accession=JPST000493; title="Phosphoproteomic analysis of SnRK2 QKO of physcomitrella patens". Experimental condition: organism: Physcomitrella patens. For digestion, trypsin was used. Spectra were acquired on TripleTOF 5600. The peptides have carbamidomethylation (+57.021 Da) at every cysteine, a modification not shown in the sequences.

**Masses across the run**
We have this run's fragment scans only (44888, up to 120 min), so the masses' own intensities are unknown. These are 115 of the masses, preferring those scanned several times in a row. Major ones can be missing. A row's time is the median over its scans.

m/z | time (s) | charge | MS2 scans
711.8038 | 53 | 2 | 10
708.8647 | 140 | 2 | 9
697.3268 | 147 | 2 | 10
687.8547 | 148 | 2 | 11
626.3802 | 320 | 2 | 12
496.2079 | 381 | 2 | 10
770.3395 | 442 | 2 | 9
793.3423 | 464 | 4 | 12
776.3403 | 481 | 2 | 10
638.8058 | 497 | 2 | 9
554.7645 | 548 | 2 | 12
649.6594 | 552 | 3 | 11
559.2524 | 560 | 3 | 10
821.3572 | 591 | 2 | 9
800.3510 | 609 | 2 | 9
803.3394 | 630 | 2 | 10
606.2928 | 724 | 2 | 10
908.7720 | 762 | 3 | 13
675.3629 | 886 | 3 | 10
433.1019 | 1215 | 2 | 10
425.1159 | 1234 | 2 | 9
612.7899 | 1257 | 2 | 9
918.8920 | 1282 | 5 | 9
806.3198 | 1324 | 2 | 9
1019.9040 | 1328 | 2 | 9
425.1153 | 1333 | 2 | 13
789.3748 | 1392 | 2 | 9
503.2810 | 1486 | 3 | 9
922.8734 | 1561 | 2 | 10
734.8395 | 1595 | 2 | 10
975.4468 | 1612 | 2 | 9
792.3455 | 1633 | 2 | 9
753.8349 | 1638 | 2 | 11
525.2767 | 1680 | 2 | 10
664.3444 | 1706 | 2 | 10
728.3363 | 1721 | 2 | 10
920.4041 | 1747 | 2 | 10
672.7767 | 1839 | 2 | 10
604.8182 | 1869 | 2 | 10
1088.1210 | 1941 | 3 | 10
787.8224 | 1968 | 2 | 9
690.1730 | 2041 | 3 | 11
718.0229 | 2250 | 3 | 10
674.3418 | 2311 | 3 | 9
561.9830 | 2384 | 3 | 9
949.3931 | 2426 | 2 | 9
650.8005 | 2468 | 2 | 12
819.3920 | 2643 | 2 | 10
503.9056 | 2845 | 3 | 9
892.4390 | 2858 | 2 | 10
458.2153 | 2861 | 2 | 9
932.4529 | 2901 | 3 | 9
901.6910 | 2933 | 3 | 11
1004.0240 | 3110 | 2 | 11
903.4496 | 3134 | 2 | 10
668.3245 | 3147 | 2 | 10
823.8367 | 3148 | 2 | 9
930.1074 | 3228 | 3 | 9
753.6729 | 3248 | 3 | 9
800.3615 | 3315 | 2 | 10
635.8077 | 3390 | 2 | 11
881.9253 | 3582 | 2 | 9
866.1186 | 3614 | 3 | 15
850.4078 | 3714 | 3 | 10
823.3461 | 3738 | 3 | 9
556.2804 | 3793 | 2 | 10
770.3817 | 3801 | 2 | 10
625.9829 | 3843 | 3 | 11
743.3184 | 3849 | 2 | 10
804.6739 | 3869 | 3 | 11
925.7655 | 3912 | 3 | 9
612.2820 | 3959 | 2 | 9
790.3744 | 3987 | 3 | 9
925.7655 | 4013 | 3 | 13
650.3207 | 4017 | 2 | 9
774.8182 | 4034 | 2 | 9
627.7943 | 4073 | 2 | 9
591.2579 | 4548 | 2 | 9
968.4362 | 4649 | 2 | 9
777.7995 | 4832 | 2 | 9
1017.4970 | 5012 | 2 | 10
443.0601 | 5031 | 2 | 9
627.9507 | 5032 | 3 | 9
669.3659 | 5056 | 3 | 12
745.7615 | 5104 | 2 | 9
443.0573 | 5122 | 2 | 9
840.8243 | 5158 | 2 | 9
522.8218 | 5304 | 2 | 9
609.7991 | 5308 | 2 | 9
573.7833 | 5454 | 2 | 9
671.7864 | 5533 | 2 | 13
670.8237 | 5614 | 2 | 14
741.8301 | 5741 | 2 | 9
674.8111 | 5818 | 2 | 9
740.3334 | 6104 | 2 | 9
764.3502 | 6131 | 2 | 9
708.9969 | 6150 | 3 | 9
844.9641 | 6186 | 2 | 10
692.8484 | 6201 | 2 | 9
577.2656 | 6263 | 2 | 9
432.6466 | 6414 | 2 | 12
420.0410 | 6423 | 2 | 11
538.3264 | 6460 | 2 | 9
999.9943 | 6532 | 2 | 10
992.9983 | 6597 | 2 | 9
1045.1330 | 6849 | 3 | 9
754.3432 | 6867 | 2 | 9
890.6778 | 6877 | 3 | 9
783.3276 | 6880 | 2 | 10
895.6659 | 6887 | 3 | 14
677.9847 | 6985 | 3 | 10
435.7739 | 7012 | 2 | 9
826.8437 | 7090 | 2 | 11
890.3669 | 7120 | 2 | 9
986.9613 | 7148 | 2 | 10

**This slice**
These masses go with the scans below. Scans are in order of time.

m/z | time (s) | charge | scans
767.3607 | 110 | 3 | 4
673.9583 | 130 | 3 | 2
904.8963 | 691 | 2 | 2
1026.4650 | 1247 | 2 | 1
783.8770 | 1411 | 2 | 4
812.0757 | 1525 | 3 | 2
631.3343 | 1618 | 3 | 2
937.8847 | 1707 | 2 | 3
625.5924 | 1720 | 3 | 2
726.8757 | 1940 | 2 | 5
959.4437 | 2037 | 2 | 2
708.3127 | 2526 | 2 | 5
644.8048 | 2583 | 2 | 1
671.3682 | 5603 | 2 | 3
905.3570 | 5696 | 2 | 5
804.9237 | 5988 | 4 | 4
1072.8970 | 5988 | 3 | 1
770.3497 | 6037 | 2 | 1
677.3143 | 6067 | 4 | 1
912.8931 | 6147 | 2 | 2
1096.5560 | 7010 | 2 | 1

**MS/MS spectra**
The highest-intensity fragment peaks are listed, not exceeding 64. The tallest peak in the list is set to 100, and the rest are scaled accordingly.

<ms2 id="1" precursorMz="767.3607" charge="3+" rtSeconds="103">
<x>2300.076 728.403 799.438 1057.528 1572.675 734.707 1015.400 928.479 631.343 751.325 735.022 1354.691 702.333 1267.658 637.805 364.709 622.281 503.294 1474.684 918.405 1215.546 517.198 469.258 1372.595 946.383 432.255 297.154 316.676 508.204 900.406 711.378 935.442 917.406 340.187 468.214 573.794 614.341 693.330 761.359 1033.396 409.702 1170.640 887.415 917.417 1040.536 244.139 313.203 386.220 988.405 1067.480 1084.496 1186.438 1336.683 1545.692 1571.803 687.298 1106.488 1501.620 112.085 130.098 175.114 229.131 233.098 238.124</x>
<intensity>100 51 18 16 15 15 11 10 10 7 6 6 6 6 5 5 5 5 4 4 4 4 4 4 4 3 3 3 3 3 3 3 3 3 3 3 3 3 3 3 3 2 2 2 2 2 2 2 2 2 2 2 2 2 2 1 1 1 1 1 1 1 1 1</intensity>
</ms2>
Ions assigned: y2-NH3 at 229.131; b4++ at 244.139; int APQ at 297.154; int PLE at 340.187; y7++ at 364.709; y4 at 432.255; b8-H3PO4++ at 468.214; b4-H2O at 469.258; y5 at 503.294; b8-H2O++ at 508.204; b10++ at 622.281; y6 at 631.343; b11-H3PO4++ at 637.805; b12-H3PO4++ at 702.333; y7-NH3 at 711.378; y7 at 728.403; prec-H3PO4+++ at 734.707; b12++ at 751.325; prec-H2O+++ at 761.359; y8 at 799.438; y9 at 928.479; b8-H3PO4 at 935.442; b7 at 946.383; b8-H2O at 1015.400; b8 at 1033.396; y10 at 1057.528; y12 at 1267.658; y13-H2O at 1336.683; y13 at 1354.691; b11 at 1372.595; b13-H3PO4 at 1474.684; b12 at 1501.620; b13 at 1572.675
Sequence: RRSSYS[Phospho]ESPLEEAPQASVAR
Probability correct: 40%
Next best: RRS[Phospho]SYSESPLEEAPQASVAR (prob. 30%); RRSS[Phospho]YSESPLEEAPQASVAR (prob. 25%); RRSSYSES[Phospho]PLEEAPQASVAR (prob. 5%)

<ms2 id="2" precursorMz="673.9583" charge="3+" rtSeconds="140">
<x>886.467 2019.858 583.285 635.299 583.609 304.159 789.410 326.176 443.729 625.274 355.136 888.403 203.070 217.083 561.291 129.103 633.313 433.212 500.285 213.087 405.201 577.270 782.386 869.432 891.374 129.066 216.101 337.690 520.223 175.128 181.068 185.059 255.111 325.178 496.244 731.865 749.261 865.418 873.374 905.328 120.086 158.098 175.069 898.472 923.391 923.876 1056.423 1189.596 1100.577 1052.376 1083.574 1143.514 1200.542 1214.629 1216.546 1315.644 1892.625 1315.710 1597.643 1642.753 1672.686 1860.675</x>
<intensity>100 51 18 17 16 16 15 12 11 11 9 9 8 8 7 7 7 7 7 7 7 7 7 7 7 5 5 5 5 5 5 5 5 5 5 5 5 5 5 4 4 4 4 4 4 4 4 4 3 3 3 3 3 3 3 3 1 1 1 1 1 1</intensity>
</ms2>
Ions assigned: b2 at 175.069; y2 at 304.159; y5++ at 337.690; y3 at 433.212; y7++ at 443.729; y8++ at 500.285; y4 at 561.291; y12++ at 731.865; y13++ at 782.386; y6 at 789.410; y7-NH3 at 869.432; y7 at 886.467; b16++ at 923.391; y9-NH3 at 1083.574; y9 at 1100.577; y10 at 1214.629; y11 at 1315.710; prec at 2019.858
Sequence: SSS[Phospho]DTM[Oxidation]TNTLPDLKEER
Probability correct: 85%
Next best: S[Phospho]SSDTM[Oxidation]TNTLPDLKEER (prob. 10%)

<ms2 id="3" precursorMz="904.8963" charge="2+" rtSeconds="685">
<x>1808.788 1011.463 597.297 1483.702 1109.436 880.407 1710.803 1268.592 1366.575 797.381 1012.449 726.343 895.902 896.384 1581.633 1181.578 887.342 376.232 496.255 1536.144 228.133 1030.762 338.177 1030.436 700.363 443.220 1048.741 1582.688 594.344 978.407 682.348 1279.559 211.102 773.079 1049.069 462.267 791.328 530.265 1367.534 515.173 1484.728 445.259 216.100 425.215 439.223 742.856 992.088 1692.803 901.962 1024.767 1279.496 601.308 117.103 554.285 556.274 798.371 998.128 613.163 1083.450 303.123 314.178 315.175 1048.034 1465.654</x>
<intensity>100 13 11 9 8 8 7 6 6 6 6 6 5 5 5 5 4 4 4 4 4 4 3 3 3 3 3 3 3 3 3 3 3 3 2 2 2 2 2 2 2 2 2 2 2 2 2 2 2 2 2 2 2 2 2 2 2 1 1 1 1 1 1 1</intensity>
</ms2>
Ions assigned: int QS at 216.100; b2 at 228.133; y2 at 338.177; b4-H2O at 425.215; y3 at 439.223; b4 at 443.220; y4 at 496.255; b5 at 530.265; y5 at 597.297; b7-H2O at 682.348; b7 at 700.363; y6 at 726.343; y14++ at 791.328; y7 at 797.381; y8-H3PO4 at 880.407; prec-H2O++ at 895.902; prec-NH3++ at 896.384; y8 at 978.407; y9-H3PO4 at 1011.463; b10 at 1083.450; y9 at 1109.436; y11-H3PO4 at 1181.578; y12-H3PO4 at 1268.592; y11 at 1279.559; y12 at 1366.575; y14-H3PO4 at 1483.702; y14 at 1581.633; prec at 1808.788
Sequence: VQSQSGIMT[Phospho]AETGTYR
Probability correct: 99%
Next best: none

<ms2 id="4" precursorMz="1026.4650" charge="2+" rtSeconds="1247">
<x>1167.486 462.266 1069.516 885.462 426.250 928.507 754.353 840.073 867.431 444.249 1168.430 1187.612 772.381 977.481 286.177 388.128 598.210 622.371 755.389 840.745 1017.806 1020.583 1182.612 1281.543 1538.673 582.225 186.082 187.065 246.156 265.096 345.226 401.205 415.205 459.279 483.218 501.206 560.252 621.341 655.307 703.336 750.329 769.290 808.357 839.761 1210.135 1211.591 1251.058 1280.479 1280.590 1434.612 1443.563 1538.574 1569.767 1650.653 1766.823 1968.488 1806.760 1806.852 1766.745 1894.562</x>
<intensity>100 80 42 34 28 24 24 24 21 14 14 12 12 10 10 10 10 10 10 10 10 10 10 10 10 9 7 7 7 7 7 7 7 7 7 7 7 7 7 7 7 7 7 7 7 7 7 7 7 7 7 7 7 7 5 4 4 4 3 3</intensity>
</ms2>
Ions assigned: y2 at 246.156; b3 at 286.177; y3 at 345.226; b7-H2O at 754.353; b7 at 772.381; b8-H2O at 867.431; b8 at 885.462; prec-H3PO4++ at 977.481; y11-H3PO4 at 1069.516; y11 at 1167.486; y12-H3PO4 at 1182.612; y12 at 1280.590; y14 at 1538.673; y15-NH3 at 1650.653; y16 at 1766.745; b17 at 1806.760
Sequence: SVVVEEELPENGSS[Phospho]GNVAR
Probability correct: 45%
Next best: SVVVEEELPENGS[Phospho]SGNVAR (prob. 40%)

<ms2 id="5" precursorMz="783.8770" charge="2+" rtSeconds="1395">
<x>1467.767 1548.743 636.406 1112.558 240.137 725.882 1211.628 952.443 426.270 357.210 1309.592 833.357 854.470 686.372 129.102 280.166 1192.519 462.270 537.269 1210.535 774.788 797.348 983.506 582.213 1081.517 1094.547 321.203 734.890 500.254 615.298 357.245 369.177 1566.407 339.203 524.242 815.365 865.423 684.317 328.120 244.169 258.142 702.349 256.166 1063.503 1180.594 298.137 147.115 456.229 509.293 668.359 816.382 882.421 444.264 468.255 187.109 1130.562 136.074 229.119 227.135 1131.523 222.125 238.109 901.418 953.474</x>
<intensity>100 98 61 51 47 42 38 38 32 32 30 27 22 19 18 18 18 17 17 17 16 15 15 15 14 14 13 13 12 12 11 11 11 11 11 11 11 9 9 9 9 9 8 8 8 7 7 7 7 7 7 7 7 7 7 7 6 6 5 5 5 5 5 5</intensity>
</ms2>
Ions assigned: y1-H2O at 129.102; y1 at 147.115; b2-H2O at 240.137; b2 at 258.142; b3-H2O at 339.203; b3 at 357.210; y3 at 357.245; y4-H3PO4 at 426.270; y4 at 524.242; b5 at 615.298; y6-H3PO4 at 636.406; b6-H2O at 684.317; prec-H3PO4++ at 734.890; b7-H2O at 815.365; b7 at 833.357; y8-H3PO4 at 854.470; y7 at 865.423; y8 at 952.443; y9-H3PO4 at 983.506; y9-H2O at 1063.503; y10-H3PO4 at 1112.558; y10-H2O at 1192.519; y10 at 1210.535; y11-H3PO4 at 1211.628; y11 at 1309.592
Sequence: EKVEESMPLS[Phospho]PLK
Probability correct: 99%
Next best: none

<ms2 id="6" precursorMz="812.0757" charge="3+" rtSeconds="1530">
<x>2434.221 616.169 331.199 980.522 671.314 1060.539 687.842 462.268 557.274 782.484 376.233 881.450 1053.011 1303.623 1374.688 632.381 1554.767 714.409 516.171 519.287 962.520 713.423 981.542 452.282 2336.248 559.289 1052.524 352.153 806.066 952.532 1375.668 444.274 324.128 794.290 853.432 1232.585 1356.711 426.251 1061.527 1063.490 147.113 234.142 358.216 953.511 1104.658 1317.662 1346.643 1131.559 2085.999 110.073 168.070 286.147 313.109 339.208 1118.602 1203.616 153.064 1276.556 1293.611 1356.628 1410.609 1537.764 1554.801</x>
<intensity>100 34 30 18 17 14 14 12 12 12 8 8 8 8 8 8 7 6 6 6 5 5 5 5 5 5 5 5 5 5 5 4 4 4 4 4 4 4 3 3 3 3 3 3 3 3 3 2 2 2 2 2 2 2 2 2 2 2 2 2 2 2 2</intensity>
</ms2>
Ions assigned: immonium H at 110.073; y1 at 147.113; y2 at 234.142; b2 at 286.147; y3 at 331.199; y4 at 444.274; b5 at 557.274; b10++ at 559.289; b6 at 671.314; b13++ at 687.842; y8 at 782.484; prec-H2O+++ at 806.066; b8 at 881.450; b9-H2O at 962.520; b9 at 980.522; b20++ at 1052.524; y10 at 1060.539; y12-H3PO4 at 1104.658; y11 at 1131.559; b11 at 1232.585; b12 at 1303.623; y13 at 1317.662; y14-H3PO4 at 1356.711; b13 at 1374.688; b15-H3PO4 at 1554.767; b20-H2O at 2085.999; prec at 2434.221
Sequence: ERGVDNPIVHDAAPT[Phospho]PVAAIPSK
Probability correct: 99%
Next best: none

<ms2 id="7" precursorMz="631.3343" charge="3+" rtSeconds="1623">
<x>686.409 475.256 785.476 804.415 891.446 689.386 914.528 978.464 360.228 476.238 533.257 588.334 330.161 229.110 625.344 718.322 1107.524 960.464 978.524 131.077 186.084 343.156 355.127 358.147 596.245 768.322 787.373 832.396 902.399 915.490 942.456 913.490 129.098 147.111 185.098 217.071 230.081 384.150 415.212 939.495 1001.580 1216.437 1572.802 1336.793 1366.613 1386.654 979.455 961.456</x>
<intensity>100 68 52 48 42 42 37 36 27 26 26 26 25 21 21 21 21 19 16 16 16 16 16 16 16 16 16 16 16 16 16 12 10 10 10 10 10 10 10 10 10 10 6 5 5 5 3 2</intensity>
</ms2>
Ions assigned: y1 at 147.111; y3 at 360.228; y4 at 475.256; y5 at 588.334; b6 at 686.409; y6 at 689.386; b7 at 785.476; y7-NH3 at 787.373; y7 at 804.415; y8 at 891.446; b8 at 914.528; y9-H2O at 960.464; y9-NH3 at 961.456; y9 at 978.464; y10 at 1107.524
Sequence: KTITLEVESSDTIDNVK
Probability correct: 99%
Next best: none

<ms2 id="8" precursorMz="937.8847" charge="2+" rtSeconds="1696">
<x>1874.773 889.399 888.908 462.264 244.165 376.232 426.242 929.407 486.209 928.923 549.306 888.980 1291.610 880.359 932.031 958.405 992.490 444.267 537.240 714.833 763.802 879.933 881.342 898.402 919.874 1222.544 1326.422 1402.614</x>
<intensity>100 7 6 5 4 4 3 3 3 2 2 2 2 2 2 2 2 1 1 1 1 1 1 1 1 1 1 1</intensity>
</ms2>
Ions assigned: y2 at 244.165; b5 at 486.209; y5 at 549.306; y13-H3PO4++ at 714.833; y13++ at 763.802; prec-H3PO4++ at 888.908; y9 at 992.490; y11 at 1222.544
Sequence: GSGFHS[Phospho]DDESNIFSAPK
Probability correct: 85%
Next best: none

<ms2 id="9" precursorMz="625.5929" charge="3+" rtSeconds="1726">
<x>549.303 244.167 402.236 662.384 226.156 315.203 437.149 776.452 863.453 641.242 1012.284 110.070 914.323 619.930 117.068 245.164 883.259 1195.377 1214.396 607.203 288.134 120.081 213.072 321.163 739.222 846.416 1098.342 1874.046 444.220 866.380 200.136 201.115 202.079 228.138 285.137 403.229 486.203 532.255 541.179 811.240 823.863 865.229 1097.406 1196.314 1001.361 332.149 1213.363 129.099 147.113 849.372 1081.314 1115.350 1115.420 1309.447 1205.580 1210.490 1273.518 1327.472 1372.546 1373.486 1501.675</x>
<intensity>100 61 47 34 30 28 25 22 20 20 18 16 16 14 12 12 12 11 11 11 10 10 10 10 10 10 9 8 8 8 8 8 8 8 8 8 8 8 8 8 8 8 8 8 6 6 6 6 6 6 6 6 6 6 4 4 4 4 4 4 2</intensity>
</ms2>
Same neutral mass as scan 8, at another charge. Shared peaks include that scan's b5, y2 and y5.
Ions assigned: immonium H at 110.070; a2 at 117.068; immonium F at 120.081; y1 at 147.113; b3 at 202.079; y2-H2O at 226.156; y2 at 244.167; y3 at 315.203; y4 at 402.236; b5 at 486.203; y5 at 549.303; b11++ at 607.203; y6 at 662.384; y8 at 863.453; b8 at 883.259; b9-H3PO4 at 914.323; b10-H3PO4 at 1001.361; b9 at 1012.284; b10-H2O at 1081.314; b11-H3PO4 at 1115.420; b11-H2O at 1195.377; b11 at 1213.363; b12-NH3 at 1309.447; y12-NH3 at 1372.546
Sequence: GSGFHS[Phospho]DDESNIFSAPK
Probability correct: 90%
Next best: GS[Phospho]GFHSDDESNIFSAPK (prob. 10%)

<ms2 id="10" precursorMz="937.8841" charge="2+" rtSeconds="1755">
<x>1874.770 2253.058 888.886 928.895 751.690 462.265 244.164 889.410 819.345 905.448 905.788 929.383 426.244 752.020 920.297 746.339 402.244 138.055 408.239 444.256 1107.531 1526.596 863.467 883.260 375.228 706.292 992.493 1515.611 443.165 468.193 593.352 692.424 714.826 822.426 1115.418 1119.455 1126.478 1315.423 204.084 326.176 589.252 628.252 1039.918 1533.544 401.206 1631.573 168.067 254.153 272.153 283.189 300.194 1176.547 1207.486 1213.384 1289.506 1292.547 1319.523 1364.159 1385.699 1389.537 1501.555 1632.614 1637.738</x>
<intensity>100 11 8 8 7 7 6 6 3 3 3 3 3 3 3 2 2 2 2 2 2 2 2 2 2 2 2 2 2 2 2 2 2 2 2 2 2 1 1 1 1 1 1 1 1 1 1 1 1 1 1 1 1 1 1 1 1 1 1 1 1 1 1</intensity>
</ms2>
The same neutral mass as scan 9, in a different charge state and at about the same time. Recurring here: scan 9's b8, b11, y2 and y8.
Ions assigned: y2 at 244.164; b5-H2O at 468.193; y13-H3PO4++ at 714.826; y8 at 863.467; b8 at 883.260; prec-H3PO4++ at 888.886; prec-H2O++ at 928.895; prec-NH3++ at 929.383; y9 at 992.493; y10 at 1107.531; b11-H3PO4 at 1115.418; b11 at 1213.384; y12 at 1389.537; y13 at 1526.596; b15 at 1631.573
Sequence: GSGFHS[Phospho]DDESNIFSAPK
Probability correct: 85%
Next best: none

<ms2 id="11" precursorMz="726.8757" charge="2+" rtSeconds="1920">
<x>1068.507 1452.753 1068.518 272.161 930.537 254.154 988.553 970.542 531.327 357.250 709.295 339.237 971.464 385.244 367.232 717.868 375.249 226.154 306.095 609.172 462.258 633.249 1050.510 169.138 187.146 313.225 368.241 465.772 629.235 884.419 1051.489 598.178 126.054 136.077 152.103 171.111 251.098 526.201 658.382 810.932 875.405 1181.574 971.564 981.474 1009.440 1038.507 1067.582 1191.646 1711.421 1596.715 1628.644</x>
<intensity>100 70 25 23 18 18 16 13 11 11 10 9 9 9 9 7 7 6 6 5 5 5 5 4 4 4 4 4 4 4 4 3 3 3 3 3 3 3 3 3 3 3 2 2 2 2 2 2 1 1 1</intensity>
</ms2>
Ions assigned: nothing assigned
Sequence: unidentified

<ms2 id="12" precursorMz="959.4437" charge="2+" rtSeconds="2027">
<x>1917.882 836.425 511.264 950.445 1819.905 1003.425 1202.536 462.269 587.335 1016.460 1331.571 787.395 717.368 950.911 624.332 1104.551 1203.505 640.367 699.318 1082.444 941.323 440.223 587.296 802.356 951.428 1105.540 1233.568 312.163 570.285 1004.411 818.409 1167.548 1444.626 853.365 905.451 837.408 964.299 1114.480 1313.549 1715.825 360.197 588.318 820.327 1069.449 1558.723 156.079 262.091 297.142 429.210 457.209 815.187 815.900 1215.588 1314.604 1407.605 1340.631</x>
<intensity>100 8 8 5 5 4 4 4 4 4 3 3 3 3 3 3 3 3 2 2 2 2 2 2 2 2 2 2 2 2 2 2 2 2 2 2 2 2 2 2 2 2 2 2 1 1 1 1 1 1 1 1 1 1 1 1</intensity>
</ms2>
Ions assigned: y4-NH3 at 429.210; b5-NH3 at 570.285; b7 at 787.395; y7-H2O at 818.409; y7 at 836.425; y8-H3PO4 at 905.451; prec-H2O++ at 950.445; prec-NH3++ at 950.911; y8 at 1003.425; b9 at 1082.444; y11-H3PO4 at 1233.568; y11-H2O at 1313.549; y11 at 1331.571; prec at 1917.882
Sequence: M[Oxidation]VVLQAEQS[Phospho]YLNEAAR
Probability correct: 85%
Next best: none

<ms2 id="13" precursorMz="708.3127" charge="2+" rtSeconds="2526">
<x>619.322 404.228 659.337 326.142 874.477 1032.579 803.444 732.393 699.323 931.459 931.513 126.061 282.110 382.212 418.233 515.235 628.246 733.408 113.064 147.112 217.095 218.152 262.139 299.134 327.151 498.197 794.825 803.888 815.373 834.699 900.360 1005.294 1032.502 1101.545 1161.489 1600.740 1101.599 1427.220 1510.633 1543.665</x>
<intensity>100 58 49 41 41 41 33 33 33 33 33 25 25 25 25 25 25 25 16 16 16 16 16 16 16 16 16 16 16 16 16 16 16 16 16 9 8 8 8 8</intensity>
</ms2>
Ions assigned: y1 at 147.112; y2 at 218.152; y3 at 404.228; y5 at 619.322; prec-H3PO4++ at 659.337; b8-H3PO4 at 699.323; y6 at 732.393; y7 at 803.444; y8 at 874.477; y9 at 931.513
Sequence: S[Phospho]ESTGAALSQWAK
Probability correct: 55%
Next best: SES[Phospho]TGAALSQWAK (prob. 35%); SEST[Phospho]GAALSQWAK (prob. 5%)

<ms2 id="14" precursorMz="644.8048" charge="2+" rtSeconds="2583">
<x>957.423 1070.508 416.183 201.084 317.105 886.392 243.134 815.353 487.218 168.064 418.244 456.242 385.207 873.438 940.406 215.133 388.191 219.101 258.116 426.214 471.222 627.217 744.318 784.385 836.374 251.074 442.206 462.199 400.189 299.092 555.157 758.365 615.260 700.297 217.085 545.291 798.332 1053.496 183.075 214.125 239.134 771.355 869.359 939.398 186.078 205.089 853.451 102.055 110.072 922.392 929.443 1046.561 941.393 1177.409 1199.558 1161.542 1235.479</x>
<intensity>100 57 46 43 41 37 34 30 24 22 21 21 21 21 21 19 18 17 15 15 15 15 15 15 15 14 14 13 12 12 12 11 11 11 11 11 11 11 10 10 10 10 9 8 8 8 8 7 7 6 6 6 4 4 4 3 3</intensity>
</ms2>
Ions assigned: immonium E at 102.055; y2-H2O at 201.084; y2 at 219.101; int LE at 243.134; b3 at 317.105; y4-H2O at 385.207; b4 at 416.183; y5-H2O at 456.242; b5 at 487.218; y6 at 545.291; b7 at 744.318; y8-H2O at 784.385; b8-NH3 at 798.332; b8 at 815.353; b9-NH3 at 869.359; y9 at 873.438; b9 at 886.392; b10-H2O at 939.398; b10-NH3 at 940.406; b10 at 957.423; b11-NH3 at 1053.496; b11 at 1070.508; b12 at 1199.558
Sequence: DSNVAQEAAALEA
Probability correct: 99%
Next best: none

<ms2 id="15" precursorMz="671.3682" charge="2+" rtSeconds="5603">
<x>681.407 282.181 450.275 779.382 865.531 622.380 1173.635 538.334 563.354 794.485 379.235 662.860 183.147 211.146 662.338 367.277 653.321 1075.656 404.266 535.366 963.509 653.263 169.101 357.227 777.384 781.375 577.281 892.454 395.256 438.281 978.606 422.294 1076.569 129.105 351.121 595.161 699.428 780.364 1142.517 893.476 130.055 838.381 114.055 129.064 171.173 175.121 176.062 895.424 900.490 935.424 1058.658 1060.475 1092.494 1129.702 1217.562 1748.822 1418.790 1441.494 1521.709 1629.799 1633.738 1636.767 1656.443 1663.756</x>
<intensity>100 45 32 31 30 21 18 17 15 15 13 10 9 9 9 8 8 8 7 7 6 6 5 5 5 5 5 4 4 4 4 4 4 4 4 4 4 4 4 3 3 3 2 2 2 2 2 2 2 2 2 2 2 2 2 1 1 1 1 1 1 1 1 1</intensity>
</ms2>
Ions assigned: y1 at 175.121; int PL at 211.146; int APL at 282.181; y3-H3PO4 at 357.227; b4 at 379.235; b5 at 450.275; y10-H3PO4++ at 538.334; b6 at 563.354; prec-H3PO4++ at 622.380; prec-NH3++ at 662.860; y6-H3PO4 at 681.407; y6 at 779.382; y7-H3PO4 at 794.485; y8-H3PO4 at 865.531; y7 at 892.454; y8 at 963.509; y9-H3PO4 at 978.606; y10-H3PO4 at 1075.656; y9 at 1076.569; y10 at 1173.635
Sequence: PAPLAIPINLS[Phospho]R
Probability correct: 99%
Next best: none

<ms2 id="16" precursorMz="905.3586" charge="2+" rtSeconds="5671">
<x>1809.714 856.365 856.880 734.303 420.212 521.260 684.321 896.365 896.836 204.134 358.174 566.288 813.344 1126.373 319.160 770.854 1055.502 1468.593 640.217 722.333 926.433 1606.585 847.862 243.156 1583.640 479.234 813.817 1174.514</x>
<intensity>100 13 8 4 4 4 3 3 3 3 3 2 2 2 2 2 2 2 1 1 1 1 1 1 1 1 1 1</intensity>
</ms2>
Ions assigned: y2 at 204.134; y3 at 319.160; b3 at 358.174; y4 at 420.212; y5 at 521.260; y6 at 684.321; prec-H3PO4++ at 856.365; prec-H2O++ at 896.365; prec-NH3++ at 896.836; y8 at 926.433; y9 at 1055.502; b9 at 1126.373; y14-H3PO4 at 1583.640; b13 at 1606.585; prec at 1809.714
Sequence: KNDS[Phospho]DDELEYTTDGK
Probability correct: 99%
Next best: none

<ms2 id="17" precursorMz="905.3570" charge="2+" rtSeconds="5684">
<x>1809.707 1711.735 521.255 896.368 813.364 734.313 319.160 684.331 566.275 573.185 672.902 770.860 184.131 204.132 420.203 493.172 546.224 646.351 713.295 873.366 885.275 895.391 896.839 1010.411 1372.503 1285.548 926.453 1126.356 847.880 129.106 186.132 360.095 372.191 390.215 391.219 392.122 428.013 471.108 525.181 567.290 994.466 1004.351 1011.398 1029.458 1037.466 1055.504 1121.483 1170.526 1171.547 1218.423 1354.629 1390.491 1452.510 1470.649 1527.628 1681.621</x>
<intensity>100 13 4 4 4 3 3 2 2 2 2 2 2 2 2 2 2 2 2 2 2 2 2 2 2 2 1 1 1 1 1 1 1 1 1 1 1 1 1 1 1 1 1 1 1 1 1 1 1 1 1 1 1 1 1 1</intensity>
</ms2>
The same precursor as scan 16 and at about the same time. The peaks in common include that scan's y2, y3, y4, y5, y6, y8 and y9.
Ions assigned: y2 at 204.132; y3 at 319.160; y4 at 420.203; y5 at 521.255; b4 at 525.181; y6 at 684.331; y7 at 813.364; prec-H2O++ at 896.368; prec-NH3++ at 896.839; y8 at 926.453; y9-H2O at 1037.466; y9 at 1055.504; y10 at 1170.526; y11 at 1285.548; b11-H2O at 1372.503; b11 at 1390.491; y14 at 1681.621; prec at 1809.707
Sequence: KNDS[Phospho]DDELEYTTDGK
Probability correct: 99%
Next best: none

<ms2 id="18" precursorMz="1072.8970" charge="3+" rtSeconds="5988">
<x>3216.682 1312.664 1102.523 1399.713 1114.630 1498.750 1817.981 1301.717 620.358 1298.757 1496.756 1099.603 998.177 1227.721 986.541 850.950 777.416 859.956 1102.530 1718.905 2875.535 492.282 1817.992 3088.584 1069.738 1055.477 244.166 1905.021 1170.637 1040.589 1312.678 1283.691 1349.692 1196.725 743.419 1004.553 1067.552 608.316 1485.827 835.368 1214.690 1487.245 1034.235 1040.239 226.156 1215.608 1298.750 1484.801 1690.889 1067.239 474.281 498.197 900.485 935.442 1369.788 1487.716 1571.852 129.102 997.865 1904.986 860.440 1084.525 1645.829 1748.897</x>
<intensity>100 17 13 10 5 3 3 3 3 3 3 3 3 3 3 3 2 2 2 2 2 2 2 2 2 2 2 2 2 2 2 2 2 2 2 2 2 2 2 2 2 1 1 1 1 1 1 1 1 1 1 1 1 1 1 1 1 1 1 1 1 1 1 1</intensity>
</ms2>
Ions assigned: y1-H2O at 129.102; b2 at 226.156; y2 at 244.166; int PPPVT at 492.282; y4 at 498.197; y11++ at 608.316; b16-H2O++ at 777.416; y7 at 835.368; b17-H2O++ at 850.950; b17++ at 859.956; b18-H2O++ at 900.485; y10-H3PO4 at 1004.553; prec-H3PO4+++ at 1040.239; prec-NH3+++ at 1067.239; y10-H2O at 1084.525; y10 at 1102.530; b11 at 1114.630; y12-H3PO4 at 1214.690; y11 at 1215.608; b12 at 1227.721; b13 at 1298.750; y13-H3PO4 at 1301.717; y12 at 1312.664; y26++ at 1349.692; b14 at 1369.788; y13 at 1399.713; b15 at 1484.801; b29++ at 1487.245; y14 at 1498.750; b16 at 1571.852; y15 at 1645.829; b17 at 1718.905; b18 at 1817.981; b19 at 1905.021; b29-H3PO4 at 2875.535; y30 at 3088.584; prec at 3216.682
Sequence: KPPPVTPPTQAIAADSFVSPLPGIHSISS[Phospho]PK
Probability correct: 75%
Next best: KPPPVTPPTQAIAADSFVSPLPGIHSIS[Phospho]SPK (prob. 25%)

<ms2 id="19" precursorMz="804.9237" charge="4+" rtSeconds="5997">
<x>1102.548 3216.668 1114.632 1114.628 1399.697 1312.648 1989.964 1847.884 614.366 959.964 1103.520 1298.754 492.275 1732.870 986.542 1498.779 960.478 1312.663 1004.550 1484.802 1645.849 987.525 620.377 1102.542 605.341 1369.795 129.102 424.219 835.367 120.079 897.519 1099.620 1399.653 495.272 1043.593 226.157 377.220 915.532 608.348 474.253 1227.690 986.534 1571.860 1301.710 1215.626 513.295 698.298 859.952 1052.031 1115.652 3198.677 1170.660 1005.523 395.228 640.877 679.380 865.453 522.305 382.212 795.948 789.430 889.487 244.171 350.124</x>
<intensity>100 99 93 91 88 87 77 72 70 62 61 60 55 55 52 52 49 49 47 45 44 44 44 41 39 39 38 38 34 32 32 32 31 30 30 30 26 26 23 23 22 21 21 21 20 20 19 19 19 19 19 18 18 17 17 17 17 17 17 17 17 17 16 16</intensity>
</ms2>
Ions assigned: immonium F at 120.079; y1-H2O at 129.102; b2 at 226.157; int PPVT at 395.228; int PPTQ at 424.219; y5-H3PO4 at 513.295; b10++ at 522.305; int PGIHSI at 605.341; b12++ at 614.366; b6 at 620.377; b13-H2O++ at 640.877; y6 at 698.298; y7 at 835.367; b17++ at 859.952; b9-H2O at 897.519; b9 at 915.532; y18++ at 959.964; y10-H3PO4 at 1004.550; b10 at 1043.593; y20++ at 1052.031; y10 at 1102.542; b11 at 1114.628; y11 at 1215.626; b12 at 1227.690; b13 at 1298.754; y13-H3PO4 at 1301.710; y12 at 1312.663; b14 at 1369.795; y13 at 1399.697; b15 at 1484.802; y14 at 1498.779; b16 at 1571.860; y15 at 1645.849; y16 at 1732.870; y17 at 1847.884; y19 at 1989.964; prec at 3216.668
Sequence: KPPPVTPPTQAIAADSFVSPLPGIHSISS[Phospho]PK
Probability correct: 70%
Next best: KPPPVTPPTQAIAADSFVSPLPGIHSIS[Phospho]SPK (prob. 20%); KPPPVTPPTQAIAADSFVSPLPGIHS[Phospho]ISSPK (prob. 5%)

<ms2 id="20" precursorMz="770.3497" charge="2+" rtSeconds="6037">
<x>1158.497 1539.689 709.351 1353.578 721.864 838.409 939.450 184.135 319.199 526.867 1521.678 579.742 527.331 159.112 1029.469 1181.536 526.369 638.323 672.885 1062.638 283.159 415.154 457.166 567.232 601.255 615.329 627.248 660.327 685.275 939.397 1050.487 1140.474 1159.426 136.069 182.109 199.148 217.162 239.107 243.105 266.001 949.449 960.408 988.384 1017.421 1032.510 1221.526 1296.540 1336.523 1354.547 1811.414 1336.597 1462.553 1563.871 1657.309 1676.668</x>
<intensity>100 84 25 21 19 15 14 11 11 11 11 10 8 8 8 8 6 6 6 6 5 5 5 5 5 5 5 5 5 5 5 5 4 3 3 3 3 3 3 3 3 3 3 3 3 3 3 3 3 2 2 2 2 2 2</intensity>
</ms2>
Ions assigned: a2 at 159.112; y3 at 319.199; b6 at 601.255; y5 at 638.323; b7-NH3 at 685.275; y6 at 709.351; y7 at 838.409; y8 at 939.450; y9-NH3 at 1050.487; y10 at 1181.536; y12 at 1353.578; prec at 1539.689
Sequence: SVGDNQTEATW[Dioxidation]TAK
Probability correct: 85%
Next best: none

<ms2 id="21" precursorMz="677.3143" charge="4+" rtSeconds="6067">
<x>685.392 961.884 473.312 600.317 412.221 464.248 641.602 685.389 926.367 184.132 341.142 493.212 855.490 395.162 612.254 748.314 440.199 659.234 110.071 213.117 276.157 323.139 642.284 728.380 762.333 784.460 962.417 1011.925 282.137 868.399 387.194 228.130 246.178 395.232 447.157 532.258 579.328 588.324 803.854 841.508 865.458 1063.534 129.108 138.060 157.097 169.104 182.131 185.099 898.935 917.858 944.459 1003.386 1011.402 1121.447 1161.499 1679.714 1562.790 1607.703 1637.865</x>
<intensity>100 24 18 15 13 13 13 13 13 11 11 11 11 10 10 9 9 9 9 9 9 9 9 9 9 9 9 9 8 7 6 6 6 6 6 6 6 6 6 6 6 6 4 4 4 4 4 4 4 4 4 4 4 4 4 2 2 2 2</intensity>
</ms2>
Ions assigned: immonium H at 110.071; y2 at 246.178; int PDAG at 341.142; y5 at 473.312; b9-H3PO4++ at 532.258; y6 at 588.324; b5 at 600.317; b16+++ at 641.602; y7 at 685.389; b13-H3PO4++ at 762.333; y8 at 784.460; y9 at 855.490; b7 at 865.458; b15-NH3++ at 917.858; b15++ at 926.367; b16++ at 961.884; b9-H3PO4 at 1063.534; b9 at 1161.499
Sequence: RLSQDKHS[Phospho]ESEEDTEAVPDAGVVK
Probability correct: 80%
Next best: RLSQDKHSES[Phospho]EEDTEAVPDAGVVK (prob. 10%)

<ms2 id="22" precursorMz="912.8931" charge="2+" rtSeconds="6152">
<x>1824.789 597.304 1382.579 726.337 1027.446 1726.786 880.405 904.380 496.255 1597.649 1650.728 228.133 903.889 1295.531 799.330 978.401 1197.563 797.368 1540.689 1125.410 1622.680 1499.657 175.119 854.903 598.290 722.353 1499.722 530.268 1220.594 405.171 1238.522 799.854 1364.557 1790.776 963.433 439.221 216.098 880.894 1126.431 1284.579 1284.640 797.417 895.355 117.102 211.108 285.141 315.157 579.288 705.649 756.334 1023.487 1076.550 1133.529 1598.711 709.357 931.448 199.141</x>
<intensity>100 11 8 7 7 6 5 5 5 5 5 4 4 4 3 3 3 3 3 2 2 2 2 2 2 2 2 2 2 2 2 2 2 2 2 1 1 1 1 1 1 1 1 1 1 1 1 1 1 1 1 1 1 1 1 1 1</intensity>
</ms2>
Against scan 3, the neutral mass is about 15.99 Da heavier. Recurring here: scan 3's b2, y4, y5, y6, y7 and y8. Shifted by that mass, divided by the ion's charge: scan 3's y9 to 1125.410, y11 to 1295.531, y12 to 1382.579, y14 to 1597.649, y14++ to 799.330.
Ions assigned: y1 at 175.119; b2-NH3 at 211.108; b2 at 228.133; y4 at 496.255; y5-H2O at 579.288; y5 at 597.304; y6 at 726.337; y7 at 797.368; y14++ at 799.330; y8-H3PO4 at 880.405; prec-CH4SO++ at 880.894; prec-H2O++ at 903.889; prec-NH3++ at 904.380; y8 at 978.401; y9-H3PO4 at 1027.446; y9 at 1125.410; y11-H3PO4 at 1197.563; y10 at 1238.522; y12-H3PO4 at 1284.579; y11 at 1295.531; y12-H2O at 1364.557; y12 at 1382.579; y14-H3PO4 at 1499.657; y14 at 1597.649; prec at 1824.789
Sequence: VQSQSGIM[Oxidation]T[Phospho]AETGTYR
Probability correct: 99%
Next best: none

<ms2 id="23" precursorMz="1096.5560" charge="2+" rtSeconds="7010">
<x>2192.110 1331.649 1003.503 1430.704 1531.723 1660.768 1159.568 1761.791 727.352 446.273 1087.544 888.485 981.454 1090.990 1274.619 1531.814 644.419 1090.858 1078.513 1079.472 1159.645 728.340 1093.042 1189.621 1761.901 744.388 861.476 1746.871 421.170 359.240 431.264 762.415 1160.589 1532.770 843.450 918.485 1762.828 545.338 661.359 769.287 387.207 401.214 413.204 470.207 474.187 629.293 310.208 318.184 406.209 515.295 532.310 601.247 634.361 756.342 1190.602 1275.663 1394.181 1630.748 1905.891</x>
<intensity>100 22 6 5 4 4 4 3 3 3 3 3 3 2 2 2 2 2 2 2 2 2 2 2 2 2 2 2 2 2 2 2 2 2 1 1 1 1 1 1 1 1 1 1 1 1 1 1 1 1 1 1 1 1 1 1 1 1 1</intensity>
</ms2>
Ions assigned: b3 at 318.184; y3 at 359.240; b4 at 431.264; y4 at 446.273; b5 at 532.310; y5 at 545.338; y12-NH3++ at 629.293; y6 at 644.419; b6 at 661.359; b7-H2O at 744.388; b7 at 762.415; b8-H2O at 843.450; b8 at 861.476; y8 at 888.485; b9 at 918.485; y9 at 1003.503; prec-H2O++ at 1087.544; b12 at 1189.621; y12 at 1274.619; y13 at 1331.649; y14 at 1430.704; b17 at 1746.871; prec at 2192.110
Sequence: FGIITETVGDGVDEDVVSAIR
Probability correct: 99%
Next best: none

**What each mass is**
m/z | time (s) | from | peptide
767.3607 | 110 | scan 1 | RRSSYS[Phospho]ESPLEEAPQASVAR (site uncertain)
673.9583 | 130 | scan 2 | SSS[Phospho]DTM[Oxidation]TNTLPDLKEER (site uncertain)
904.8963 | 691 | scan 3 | VQSQSGIMT[Phospho]AETGTYR
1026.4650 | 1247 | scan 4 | SVVVEEELPENGSS[Phospho]GNVAR (site uncertain)
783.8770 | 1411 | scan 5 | EKVEESMPLS[Phospho]PLK
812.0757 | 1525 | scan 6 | ERGVDNPIVHDAAPT[Phospho]PVAAIPSK
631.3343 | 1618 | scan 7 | KTITLEVESSDTIDNVK
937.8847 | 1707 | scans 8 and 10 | GSGFHS[Phospho]DDESNIFSAPK
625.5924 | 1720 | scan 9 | GSGFHS[Phospho]DDESNIFSAPK (site uncertain)
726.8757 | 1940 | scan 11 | unknown
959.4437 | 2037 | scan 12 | M[Oxidation]VVLQAEQS[Phospho]YLNEAAR
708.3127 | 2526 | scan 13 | S[Phospho]ESTGAALSQWAK (site uncertain)
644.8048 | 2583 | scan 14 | DSNVAQEAAALEA
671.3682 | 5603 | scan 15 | PAPLAIPINLS[Phospho]R
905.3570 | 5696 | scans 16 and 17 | KNDS[Phospho]DDELEYTTDGK
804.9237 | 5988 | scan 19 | KPPPVTPPTQAIAADSFVSPLPGIHSISS[Phospho]PK (site uncertain)
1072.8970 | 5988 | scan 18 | KPPPVTPPTQAIAADSFVSPLPGIHSISS[Phospho]PK (site uncertain)
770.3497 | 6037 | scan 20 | SVGDNQTEATW[Dioxidation]TAK
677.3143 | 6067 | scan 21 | RLSQDKHS[Phospho]ESEEDTEAVPDAGVVK (site uncertain)
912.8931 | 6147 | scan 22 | VQSQSGIM[Oxidation]T[Phospho]AETGTYR
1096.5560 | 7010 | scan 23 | FGIITETVGDGVDEDVVSAIR